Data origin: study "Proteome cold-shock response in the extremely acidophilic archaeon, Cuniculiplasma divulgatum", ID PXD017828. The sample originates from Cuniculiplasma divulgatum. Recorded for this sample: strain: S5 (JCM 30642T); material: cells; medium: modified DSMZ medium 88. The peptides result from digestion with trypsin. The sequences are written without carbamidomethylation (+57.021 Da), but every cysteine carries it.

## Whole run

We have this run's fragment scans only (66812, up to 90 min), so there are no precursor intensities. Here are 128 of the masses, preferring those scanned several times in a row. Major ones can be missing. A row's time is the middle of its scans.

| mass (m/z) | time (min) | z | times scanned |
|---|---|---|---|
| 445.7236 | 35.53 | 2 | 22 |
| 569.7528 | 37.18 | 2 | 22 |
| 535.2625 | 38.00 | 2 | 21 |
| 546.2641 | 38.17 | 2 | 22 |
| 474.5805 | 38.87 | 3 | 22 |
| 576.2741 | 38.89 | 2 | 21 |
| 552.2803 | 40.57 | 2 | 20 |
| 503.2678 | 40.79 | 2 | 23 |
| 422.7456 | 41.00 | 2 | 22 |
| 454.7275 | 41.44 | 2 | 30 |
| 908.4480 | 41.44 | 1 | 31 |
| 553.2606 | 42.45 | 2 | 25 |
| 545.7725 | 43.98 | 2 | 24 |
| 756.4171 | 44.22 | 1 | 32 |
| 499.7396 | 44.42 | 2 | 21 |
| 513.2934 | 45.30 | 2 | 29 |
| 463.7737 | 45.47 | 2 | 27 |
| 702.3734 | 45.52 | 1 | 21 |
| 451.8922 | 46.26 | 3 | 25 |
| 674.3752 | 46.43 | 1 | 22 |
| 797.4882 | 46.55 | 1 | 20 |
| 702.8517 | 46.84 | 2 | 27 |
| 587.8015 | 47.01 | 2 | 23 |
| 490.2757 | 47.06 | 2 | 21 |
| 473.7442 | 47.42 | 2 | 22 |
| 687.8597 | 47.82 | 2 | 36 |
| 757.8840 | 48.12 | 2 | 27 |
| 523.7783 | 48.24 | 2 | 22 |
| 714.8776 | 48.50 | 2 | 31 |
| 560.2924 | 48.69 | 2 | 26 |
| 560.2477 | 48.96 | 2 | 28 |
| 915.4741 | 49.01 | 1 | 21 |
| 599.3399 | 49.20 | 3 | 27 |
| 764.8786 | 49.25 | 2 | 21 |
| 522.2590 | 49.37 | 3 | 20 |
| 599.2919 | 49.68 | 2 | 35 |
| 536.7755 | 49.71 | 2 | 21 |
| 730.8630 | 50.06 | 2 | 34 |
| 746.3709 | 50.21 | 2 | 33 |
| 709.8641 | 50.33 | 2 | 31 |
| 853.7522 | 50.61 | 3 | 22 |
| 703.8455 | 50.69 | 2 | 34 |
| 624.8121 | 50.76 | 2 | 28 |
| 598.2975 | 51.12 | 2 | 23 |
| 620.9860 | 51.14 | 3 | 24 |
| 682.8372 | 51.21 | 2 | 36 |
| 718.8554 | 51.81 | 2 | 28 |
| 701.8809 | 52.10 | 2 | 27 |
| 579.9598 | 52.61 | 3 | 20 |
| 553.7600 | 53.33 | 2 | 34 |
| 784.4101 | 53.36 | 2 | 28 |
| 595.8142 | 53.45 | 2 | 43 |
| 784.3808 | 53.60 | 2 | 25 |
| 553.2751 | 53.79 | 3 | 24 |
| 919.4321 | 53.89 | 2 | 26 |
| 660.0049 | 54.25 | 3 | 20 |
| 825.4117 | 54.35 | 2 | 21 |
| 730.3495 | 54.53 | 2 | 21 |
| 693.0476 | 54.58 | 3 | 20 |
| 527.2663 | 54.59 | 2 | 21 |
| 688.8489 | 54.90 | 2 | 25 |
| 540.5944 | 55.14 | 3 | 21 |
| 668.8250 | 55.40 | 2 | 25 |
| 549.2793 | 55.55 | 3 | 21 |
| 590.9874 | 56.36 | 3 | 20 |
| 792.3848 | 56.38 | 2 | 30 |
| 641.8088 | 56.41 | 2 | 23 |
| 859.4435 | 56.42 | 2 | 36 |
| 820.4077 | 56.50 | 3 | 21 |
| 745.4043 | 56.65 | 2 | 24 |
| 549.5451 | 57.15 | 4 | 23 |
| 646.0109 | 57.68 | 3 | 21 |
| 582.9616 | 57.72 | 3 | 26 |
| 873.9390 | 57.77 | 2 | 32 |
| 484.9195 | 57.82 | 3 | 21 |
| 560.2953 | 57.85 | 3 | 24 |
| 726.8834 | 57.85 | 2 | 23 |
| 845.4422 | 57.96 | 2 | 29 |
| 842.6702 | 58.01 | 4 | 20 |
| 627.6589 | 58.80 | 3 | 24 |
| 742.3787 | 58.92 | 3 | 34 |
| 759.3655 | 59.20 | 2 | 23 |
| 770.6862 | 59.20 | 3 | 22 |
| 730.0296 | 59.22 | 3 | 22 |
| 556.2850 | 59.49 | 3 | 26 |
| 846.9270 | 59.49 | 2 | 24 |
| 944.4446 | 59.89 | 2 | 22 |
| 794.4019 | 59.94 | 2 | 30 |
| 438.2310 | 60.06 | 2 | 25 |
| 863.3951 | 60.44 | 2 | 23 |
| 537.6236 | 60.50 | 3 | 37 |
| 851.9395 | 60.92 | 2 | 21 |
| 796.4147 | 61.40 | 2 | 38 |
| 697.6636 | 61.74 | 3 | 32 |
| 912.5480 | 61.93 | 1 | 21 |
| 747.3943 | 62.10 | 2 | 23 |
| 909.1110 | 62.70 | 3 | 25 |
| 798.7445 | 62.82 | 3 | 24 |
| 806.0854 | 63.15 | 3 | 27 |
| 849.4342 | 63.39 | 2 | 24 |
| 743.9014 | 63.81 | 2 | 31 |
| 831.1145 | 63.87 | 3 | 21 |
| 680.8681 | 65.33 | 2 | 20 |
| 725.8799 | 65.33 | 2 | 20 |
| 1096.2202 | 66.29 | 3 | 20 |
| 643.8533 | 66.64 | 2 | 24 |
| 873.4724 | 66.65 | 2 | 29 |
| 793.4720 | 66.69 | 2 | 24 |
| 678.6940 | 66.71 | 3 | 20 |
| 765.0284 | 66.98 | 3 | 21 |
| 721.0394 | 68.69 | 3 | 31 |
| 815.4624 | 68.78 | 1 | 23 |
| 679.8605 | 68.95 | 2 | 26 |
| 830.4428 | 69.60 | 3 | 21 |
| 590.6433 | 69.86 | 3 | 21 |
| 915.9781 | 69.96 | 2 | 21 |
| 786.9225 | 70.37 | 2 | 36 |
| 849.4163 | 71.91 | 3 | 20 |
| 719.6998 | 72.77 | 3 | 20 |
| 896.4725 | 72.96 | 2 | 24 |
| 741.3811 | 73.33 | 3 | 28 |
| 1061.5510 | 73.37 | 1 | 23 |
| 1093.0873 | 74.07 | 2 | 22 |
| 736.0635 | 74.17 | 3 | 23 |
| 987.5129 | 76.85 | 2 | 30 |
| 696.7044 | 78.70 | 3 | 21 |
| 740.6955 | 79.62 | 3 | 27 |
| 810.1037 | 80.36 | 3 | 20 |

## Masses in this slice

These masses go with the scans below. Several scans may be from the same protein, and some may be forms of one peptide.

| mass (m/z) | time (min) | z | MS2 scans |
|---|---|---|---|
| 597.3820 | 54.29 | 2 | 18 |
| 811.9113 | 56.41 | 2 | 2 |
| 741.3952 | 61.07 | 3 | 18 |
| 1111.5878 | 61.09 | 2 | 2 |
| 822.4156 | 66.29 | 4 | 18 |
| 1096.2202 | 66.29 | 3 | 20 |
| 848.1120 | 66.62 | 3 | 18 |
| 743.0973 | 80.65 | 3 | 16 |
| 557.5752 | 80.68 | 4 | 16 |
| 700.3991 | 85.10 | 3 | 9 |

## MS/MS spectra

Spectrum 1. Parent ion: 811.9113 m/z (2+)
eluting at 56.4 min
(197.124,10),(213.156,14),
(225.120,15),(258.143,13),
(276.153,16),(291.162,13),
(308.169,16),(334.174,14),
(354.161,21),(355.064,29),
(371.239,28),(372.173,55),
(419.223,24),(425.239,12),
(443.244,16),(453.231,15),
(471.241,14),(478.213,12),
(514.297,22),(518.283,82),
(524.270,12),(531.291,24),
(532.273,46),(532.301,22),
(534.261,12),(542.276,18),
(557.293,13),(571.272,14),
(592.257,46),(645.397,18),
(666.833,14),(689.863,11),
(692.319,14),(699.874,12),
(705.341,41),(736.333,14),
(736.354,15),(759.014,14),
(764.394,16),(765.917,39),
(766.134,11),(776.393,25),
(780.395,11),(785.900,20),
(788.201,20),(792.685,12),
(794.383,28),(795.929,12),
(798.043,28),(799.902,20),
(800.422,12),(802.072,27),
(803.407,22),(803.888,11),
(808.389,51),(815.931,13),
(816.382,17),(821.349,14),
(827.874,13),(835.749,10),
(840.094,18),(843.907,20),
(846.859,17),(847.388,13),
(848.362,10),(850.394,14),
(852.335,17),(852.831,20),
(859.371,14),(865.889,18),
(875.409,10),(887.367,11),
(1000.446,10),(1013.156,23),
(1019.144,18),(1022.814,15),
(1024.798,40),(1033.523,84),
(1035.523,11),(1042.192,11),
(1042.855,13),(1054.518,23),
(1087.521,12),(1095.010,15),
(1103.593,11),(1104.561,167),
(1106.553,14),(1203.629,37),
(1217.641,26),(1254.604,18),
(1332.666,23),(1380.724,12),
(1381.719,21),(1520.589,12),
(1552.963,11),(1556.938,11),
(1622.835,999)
Explained peaks: 1622.835 precursor, 1217.641 y11, 419.223 y4, 1332.666 b11, 514.297 y5-18, 532.301 y5, 803.407 precursor-17^2+, 1381.719 y12 13C, 645.397 y6, 225.120 b2-18, 291.162 y3, 1380.724 y12, 1103.593 y10
Likeliest peptide: ELYNDETLLIQSGK
Confidence: 0.50
Other contenders: -

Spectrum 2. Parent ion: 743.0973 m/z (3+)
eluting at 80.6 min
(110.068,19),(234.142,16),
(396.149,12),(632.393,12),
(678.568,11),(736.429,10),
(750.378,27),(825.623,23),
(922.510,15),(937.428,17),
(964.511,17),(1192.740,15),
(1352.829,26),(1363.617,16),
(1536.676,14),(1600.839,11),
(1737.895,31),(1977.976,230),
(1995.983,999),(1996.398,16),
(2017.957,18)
Explained peaks: 750.378 y6, 964.511 y8, 1192.740 b12, 632.393 b13^2+
Likeliest peptide: KKPISIGLLGNAATIFDELAR
Confidence: 0.60
Other contenders: -

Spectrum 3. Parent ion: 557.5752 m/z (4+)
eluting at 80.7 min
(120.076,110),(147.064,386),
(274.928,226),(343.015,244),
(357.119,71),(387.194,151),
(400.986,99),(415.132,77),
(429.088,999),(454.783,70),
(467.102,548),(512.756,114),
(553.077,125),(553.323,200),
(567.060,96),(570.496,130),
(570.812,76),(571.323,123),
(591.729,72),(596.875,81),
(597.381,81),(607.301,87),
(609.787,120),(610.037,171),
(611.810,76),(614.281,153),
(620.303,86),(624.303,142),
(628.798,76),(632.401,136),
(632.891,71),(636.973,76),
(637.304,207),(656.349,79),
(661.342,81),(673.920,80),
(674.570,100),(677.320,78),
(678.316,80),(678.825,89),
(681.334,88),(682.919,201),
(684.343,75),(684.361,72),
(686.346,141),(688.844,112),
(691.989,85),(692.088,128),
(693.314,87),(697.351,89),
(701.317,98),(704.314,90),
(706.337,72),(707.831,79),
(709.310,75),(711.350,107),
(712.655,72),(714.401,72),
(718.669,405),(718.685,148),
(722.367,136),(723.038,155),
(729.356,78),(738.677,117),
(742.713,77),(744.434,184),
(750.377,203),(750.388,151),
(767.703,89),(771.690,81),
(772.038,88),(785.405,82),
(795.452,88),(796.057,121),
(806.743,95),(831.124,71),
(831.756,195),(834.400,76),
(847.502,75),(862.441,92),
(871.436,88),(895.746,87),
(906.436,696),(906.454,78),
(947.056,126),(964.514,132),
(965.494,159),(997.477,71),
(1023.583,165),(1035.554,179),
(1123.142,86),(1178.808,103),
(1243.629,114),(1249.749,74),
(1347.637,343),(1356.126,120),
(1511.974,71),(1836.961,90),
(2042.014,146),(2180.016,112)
Explained peaks: 750.377 y6, 682.919 b14^2+, 553.323 precursor-17^4+, 1035.554 y9, 632.401 b13^2+, 964.514 y8, 553.077 precursor-18^4+, 596.875 b12^2+, 597.381 b12^2+ 13C, 673.920 b14-18^2+
Likeliest peptide: KKPISIGLLGNAATIFDELAR
Confidence: 0.60
Other contenders: -

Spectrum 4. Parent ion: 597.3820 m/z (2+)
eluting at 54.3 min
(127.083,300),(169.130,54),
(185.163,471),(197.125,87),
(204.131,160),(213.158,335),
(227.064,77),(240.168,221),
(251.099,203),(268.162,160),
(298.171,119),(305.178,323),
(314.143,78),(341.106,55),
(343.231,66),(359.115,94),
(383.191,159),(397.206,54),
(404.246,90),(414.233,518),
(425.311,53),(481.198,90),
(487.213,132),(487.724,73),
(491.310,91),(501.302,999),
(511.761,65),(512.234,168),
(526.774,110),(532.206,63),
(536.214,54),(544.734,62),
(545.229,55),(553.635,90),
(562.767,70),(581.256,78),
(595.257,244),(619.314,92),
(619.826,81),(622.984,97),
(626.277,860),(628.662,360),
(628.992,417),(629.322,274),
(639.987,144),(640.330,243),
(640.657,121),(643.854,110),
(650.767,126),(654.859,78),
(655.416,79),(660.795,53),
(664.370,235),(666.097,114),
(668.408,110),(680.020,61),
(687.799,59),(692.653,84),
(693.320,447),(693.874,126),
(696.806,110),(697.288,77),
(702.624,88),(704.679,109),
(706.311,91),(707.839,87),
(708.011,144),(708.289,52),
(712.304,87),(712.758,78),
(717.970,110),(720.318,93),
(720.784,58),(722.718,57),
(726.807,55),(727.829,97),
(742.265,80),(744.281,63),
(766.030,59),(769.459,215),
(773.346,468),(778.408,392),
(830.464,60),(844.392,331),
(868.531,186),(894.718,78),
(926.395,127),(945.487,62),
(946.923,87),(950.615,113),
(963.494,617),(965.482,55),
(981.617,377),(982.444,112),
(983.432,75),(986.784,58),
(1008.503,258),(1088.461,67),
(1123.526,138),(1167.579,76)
Explained peaks: 185.163 a2, 981.617 y9, 213.158 b2, 769.459 y7, 868.531 y8, 950.615 b9, 491.310 y9^2+, 655.416 y6, 343.231 y3, 425.311 b4
Likeliest peptide: VIIVNAQIVPK
Confidence: 0.90
Other contenders: -

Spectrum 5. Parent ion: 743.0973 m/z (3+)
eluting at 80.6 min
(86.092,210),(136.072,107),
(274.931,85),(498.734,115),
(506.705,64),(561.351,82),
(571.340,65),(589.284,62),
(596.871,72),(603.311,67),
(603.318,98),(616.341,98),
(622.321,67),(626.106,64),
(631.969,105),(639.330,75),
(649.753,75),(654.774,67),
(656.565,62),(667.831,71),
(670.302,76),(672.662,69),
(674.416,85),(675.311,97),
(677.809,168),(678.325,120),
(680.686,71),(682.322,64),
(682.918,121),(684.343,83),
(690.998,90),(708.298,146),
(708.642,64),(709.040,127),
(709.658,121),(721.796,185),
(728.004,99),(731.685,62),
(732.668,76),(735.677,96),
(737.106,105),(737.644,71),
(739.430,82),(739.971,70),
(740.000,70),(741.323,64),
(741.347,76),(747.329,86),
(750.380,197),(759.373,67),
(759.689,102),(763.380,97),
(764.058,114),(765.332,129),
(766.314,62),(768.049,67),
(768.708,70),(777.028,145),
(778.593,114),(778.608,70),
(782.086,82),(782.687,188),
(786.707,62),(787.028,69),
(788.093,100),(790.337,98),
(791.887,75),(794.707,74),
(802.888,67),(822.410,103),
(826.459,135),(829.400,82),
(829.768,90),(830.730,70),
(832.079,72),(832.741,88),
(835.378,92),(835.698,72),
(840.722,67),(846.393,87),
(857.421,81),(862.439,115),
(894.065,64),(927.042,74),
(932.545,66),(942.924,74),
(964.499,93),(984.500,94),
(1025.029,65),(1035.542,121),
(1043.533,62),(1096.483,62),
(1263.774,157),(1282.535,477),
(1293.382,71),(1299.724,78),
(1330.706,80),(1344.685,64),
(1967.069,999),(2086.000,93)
Explained peaks: 750.380 y6, 1263.774 b13, 682.918 b14^2+, 1035.542 y9, 737.106 precursor-18^3+, 964.499 y8, 674.416 b14-17^2+, 561.351 b11^2+, 639.330 y12^2+, 596.871 b12^2+, 603.311 y5
Likeliest peptide: KKPISIGLLGNAATIFDELAR
Confidence: 0.90
Other contenders: -

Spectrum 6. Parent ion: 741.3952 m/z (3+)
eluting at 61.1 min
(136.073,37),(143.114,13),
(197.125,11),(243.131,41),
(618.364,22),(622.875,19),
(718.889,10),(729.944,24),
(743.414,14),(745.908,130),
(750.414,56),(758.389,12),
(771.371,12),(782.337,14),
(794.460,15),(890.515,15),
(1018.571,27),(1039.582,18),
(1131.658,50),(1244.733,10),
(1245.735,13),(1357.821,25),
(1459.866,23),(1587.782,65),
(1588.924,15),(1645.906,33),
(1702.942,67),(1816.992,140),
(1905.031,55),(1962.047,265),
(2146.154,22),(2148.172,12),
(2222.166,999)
Explained peaks: 2222.166 precursor, 1962.047 y18-18, 1816.992 y17, 1702.942 y16, 1587.782 b14-17, 1131.658 y11, 243.131 b2, 1018.571 y10, 1357.821 y13, 729.944 y14^2+, 618.364 y6, 622.875 y12^2+, 890.515 y9, 794.460 y15^2+, 1245.735 y12 13C, 1244.733 y12
Likeliest peptide: ELYNDETLLIQSGKPVGAFK
Confidence: 0.99
Other contenders: -

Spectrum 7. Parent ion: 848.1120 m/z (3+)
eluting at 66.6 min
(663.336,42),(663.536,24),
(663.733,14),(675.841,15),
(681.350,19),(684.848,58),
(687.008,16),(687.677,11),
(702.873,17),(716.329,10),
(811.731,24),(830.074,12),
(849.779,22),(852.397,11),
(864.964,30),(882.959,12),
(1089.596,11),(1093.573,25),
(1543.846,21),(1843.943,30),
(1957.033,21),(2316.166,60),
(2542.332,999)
Explained peaks: 2542.332 precursor, 2316.166 y21, 1843.943 y17, 864.964 y16^2+, 1957.033 y18, 1089.596 y10
Likeliest peptide: LLMNNLDPEVAKDPENLIVYGGK
Confidence: 0.60
Other contenders: -

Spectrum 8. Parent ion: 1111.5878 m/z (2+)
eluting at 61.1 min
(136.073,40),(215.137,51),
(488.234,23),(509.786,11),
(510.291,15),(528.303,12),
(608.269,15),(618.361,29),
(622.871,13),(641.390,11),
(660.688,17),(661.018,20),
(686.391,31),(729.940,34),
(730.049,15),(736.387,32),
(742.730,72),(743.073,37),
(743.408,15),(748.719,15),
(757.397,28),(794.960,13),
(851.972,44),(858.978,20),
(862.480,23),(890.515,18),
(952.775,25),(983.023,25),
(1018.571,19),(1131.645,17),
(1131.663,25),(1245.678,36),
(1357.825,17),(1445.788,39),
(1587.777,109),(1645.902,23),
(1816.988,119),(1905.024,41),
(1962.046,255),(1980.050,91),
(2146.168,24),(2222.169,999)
Same neutral mass as scan 6, in a different charge state and at about the same time. Shared peaks include scan 6's y6, y9, y10, y11, y12^2+, y13, y14^2+ and y17.
Explained peaks: 2222.169 precursor, 1962.046 y18-18, 1816.988 y17, 1587.777 b14-17, 1980.050 y18, 215.137 a2, 851.972 y16^2+, 136.073 imm(Y), 729.940 y14^2+, 618.361 y6, 1018.571 y10, 890.515 y9, 1131.645 y11, 1357.825 y13, 622.871 y12^2+, 509.786 y10^2+
Likeliest peptide: ELYNDETLLIQSGKPVGAFK
Confidence: 0.99
Other contenders: -

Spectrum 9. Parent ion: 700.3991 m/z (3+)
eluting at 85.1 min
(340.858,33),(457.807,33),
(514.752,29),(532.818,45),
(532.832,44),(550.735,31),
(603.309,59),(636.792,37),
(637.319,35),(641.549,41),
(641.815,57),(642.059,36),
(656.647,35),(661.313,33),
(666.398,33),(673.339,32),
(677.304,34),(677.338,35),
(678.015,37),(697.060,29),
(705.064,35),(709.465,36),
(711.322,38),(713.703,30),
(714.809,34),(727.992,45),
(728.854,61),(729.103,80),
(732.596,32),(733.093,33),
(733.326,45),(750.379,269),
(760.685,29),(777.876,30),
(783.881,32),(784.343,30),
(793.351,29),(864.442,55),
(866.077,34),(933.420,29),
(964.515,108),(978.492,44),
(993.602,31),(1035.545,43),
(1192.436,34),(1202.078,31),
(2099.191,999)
Compared with scan 5, the neutral mass is about 128.09 Da lighter. The peaks in common include that scan's y5, y6, y8 and y9. Shifted by that mass, divided by the ion's charge: scan 5's b12^2+ to 532.832 (b11^2+ here).
Explained peaks: 2099.191 precursor, 750.379 y6, 964.515 y8, 603.309 y5, 532.832 b11^2+, 1035.545 y9, 709.465 b7, 666.398 b14-18^2+, 993.602 b10
Likeliest peptide: KPISIGLLGNAATIFDELAR
Confidence: 0.90
Other contenders: -

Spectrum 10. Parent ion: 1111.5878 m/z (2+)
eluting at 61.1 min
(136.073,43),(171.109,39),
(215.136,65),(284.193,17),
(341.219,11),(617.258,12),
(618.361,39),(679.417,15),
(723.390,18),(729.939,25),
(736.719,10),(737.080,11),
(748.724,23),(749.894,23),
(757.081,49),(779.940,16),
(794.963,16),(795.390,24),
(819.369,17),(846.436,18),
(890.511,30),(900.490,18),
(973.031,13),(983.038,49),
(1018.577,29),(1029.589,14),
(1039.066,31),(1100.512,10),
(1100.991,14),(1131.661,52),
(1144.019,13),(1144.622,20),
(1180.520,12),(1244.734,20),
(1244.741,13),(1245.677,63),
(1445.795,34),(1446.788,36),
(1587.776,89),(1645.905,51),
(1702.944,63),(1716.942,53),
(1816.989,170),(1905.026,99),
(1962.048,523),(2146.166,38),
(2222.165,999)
The same precursor as scan 8 and at about the same time. Shared peaks include scan 8's y6, y9, y10, y11, y14^2+ and y17.
Explained peaks: 1962.048 y18-18, 1816.989 y17, 1587.776 b14-17, 215.136 a2, 1702.944 y16, 1131.661 y11, 618.361 y6, 890.511 y9, 1018.577 y10, 729.939 y14^2+, 1244.734 y12, 900.490 y17-17^2+, 679.417 y13^2+, 617.258 b5-18
Likeliest peptide: ELYNDETLLIQSGKPVGAFK
Confidence: 0.90
Other contenders: -

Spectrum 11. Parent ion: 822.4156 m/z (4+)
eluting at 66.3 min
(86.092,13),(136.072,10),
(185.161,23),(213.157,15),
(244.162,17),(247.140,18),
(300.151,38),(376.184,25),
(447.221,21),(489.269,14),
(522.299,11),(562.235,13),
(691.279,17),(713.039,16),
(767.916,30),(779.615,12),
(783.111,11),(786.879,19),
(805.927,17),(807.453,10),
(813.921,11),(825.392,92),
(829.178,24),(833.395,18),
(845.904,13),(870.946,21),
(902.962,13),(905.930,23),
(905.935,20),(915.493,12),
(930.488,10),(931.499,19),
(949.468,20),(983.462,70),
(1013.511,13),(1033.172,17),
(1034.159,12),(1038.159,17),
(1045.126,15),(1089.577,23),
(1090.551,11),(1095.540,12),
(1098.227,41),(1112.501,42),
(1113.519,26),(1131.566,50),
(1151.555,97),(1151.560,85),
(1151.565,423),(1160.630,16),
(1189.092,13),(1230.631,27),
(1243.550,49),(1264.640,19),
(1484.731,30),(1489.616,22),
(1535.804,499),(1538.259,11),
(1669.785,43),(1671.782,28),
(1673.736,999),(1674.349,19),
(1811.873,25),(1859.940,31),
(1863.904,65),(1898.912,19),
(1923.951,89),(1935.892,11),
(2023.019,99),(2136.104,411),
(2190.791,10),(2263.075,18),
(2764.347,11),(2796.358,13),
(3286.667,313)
Explained peaks: 1151.565 y22-18^2+, 2136.104 b20, 3286.667 precursor, 2023.019 b19, 1151.560 y11, 1859.940 b18, 1484.731 y14, 1264.640 y12, 213.157 b2, 930.488 b18^2+
Likeliest peptide: IVPDVVTDQTAAHDLNLGYIPEGYTVESAAK
Confidence: 0.60
Other contenders: -

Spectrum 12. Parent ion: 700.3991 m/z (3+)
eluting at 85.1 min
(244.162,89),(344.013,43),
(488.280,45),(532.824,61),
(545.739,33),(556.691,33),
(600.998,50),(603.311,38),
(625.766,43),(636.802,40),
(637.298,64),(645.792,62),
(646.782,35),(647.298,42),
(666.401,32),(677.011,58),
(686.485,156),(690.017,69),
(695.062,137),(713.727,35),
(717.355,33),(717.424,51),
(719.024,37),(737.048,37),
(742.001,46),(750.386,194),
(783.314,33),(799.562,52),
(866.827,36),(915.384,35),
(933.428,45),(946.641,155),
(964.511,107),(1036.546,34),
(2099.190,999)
Same precursor as scan 9 and at about the same time. The peaks in common include scan 9's b11^2+, y5, y6 and y8.
Explained peaks: 2099.190 precursor, 750.386 y6, 964.511 y8, 532.824 b11^2+, 488.280 y4, 603.311 y5, 666.401 b14-18^2+
Likeliest peptide: KPISIGLLGNAATIFDELAR
Confidence: 0.90
Other contenders: -

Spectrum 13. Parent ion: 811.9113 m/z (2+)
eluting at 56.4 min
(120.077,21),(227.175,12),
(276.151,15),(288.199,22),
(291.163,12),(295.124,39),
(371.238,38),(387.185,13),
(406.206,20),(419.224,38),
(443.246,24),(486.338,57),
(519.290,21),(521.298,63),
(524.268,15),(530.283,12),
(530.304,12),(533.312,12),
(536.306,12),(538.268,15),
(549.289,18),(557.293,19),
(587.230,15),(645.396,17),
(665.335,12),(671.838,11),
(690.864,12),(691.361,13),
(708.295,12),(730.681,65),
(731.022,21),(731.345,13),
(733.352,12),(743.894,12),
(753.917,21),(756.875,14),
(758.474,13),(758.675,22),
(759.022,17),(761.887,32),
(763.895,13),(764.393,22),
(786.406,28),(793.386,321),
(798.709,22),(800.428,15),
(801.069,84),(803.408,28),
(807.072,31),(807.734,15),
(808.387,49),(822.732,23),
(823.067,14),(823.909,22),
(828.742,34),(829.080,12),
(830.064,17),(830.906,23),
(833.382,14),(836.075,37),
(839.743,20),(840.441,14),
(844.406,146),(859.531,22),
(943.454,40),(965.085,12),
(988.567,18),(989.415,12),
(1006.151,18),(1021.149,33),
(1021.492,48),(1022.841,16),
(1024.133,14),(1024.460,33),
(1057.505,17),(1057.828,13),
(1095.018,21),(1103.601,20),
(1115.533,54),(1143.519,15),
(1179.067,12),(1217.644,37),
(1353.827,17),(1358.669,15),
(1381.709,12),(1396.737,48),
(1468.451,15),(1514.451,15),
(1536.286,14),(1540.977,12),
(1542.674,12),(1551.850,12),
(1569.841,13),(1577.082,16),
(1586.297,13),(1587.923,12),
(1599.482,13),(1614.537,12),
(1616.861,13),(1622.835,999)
Compared with scan 8, this peptide measures about 599.35 Da lighter. Shifted by that mass: that scan's y9 to 291.163 (y3 here), y10 to 419.224 (y4 here), y13 to 758.474 (y7 here), y17 to 1217.644 (y11 here).
Explained peaks: 1622.835 precursor, 419.224 y4, 1217.644 y11, 803.408 precursor-17^2+, 859.531 y8, 406.206 b3, 1103.601 y10, 988.567 y9, 645.396 y6, 691.361 y12^2+ 13C, 758.474 y7, 690.864 y12^2+, 291.163 y3
Likeliest peptide: ELYNDETLLIQSGK
Confidence: 0.85
Other contenders: -

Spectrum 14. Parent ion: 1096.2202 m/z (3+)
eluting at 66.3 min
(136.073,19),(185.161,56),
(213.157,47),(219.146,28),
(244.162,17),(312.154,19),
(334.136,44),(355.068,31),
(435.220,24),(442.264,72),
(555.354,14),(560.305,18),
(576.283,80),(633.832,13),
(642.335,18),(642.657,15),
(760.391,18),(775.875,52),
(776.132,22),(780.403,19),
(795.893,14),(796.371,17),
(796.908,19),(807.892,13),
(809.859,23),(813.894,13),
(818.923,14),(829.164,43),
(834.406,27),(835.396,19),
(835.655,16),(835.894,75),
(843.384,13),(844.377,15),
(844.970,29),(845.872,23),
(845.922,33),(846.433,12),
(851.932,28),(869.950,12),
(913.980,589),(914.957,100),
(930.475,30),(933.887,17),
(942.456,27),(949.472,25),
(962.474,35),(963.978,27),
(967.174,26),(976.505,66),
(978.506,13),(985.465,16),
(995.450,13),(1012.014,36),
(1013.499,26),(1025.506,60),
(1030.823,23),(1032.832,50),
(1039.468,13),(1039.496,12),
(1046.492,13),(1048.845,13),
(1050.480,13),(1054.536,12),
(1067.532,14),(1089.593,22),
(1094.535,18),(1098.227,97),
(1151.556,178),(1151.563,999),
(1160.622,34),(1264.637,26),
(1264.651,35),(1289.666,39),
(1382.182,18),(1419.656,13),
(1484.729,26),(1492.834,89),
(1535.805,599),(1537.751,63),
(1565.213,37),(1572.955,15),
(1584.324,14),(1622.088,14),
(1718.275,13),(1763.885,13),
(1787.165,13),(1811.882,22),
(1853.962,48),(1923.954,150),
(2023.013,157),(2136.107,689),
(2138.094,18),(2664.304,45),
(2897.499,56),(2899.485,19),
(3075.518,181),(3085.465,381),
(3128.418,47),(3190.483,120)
Explained peaks: 1151.563 y22-18^2+, 2136.107 b20, 1151.556 y11, 2023.013 b19, 576.283 y11^2+, 1537.751 y29^2+, 1025.506 y29^3+, 185.161 a2, 213.157 b2, 2664.304 y25, 1012.014 b19^2+, 930.475 b18^2+, 1264.637 y12, 1484.729 y14, 136.073 imm(Y), 312.154 int(VPD), 1382.182 y26^2+
Likeliest peptide: IVPDVVTDQTAAHDLNLGYIPEGYTVESAAK
Confidence: 0.60
Other contenders: -

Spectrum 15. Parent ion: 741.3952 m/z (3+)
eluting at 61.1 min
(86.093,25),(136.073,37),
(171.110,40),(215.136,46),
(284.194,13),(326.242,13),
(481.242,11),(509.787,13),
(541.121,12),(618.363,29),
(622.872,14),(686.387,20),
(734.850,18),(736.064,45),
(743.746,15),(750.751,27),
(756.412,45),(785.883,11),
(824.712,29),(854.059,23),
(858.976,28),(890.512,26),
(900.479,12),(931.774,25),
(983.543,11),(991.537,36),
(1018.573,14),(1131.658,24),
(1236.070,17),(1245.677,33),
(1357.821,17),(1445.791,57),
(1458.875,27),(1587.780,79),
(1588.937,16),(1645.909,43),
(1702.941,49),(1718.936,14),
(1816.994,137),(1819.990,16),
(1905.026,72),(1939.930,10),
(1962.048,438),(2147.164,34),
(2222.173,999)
The same precursor as scan 6 and at about the same time. Shared peaks include scan 6's y6, y9, y10, y11, y12^2+, y13, y16 and y17.
Explained peaks: 2222.173 precursor, 1962.048 y18-18, 1816.994 y17, 1587.780 b14-17, 1702.941 y16, 215.136 a2, 618.363 y6, 1458.875 y14, 890.512 y9, 1131.658 y11, 1357.821 y13, 1018.573 y10, 622.872 y12^2+, 509.787 y10^2+, 900.479 y17-17^2+
Likeliest peptide: ELYNDETLLIQSGKPVGAFK
Confidence: 0.90
Other contenders: -

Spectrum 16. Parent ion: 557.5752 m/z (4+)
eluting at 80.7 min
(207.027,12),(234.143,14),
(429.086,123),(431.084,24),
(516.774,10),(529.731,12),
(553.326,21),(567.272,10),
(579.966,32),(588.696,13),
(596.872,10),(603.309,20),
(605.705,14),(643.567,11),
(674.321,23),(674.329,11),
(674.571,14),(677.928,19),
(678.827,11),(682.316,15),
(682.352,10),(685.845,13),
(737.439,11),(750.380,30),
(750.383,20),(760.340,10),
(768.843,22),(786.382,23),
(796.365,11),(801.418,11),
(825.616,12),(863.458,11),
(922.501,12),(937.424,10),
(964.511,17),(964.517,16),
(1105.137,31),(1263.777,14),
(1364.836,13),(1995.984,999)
Same neutral mass as scan 5, in a different charge state and at about the same time. The peaks in common include that scan's b12^2+, b13, y5, y6 and y8.
Explained peaks: 750.380 y6, 553.326 precursor-17^4+, 603.309 y5, 964.511 y8, 1263.777 b13, 1364.836 b14, 863.458 y7, 596.872 b12^2+
Likeliest peptide: KKPISIGLLGNAATIFDELAR
Confidence: 0.90
Other contenders: -

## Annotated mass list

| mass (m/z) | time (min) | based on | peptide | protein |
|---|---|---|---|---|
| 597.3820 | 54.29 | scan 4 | VIIVNAQIVPK | hutU |
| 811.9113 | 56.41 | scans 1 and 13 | ELYNDETLLIQSGK | hutU |
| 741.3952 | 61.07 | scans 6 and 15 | ELYNDETLLIQSGKPVGAFK | hutU |
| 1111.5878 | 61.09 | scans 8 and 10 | ELYNDETLLIQSGKPVGAFK | hutU |
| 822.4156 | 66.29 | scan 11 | IVPDVVTDQTAAHDLNLGYIPEGYTVESAAK (uncertain) | hutU, if the peptide is right |
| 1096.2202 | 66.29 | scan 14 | IVPDVVTDQTAAHDLNLGYIPEGYTVESAAK (uncertain) | hutU, if the peptide is right |
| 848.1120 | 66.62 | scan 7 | LLMNNLDPEVAKDPENLIVYGGK (uncertain) | hutU, if the peptide is right |
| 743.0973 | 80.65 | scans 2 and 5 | KKPISIGLLGNAATIFDELAR | hutU |
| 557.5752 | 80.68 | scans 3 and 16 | KKPISIGLLGNAATIFDELAR | hutU |
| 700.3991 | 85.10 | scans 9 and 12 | KPISIGLLGNAATIFDELAR | hutU |

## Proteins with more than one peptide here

- Scans 4, 5, 6, 8, 9, 10, 12, 13, 15 and 16: 5 peptides of Probable urocanate hydratase (hutU, A0A1N5WS62). These scans cover residues 69-88, 96-106 and 229-249 of its 557 residues. Scans 1, 2, 3, 7, 11 and 14 may belong here too.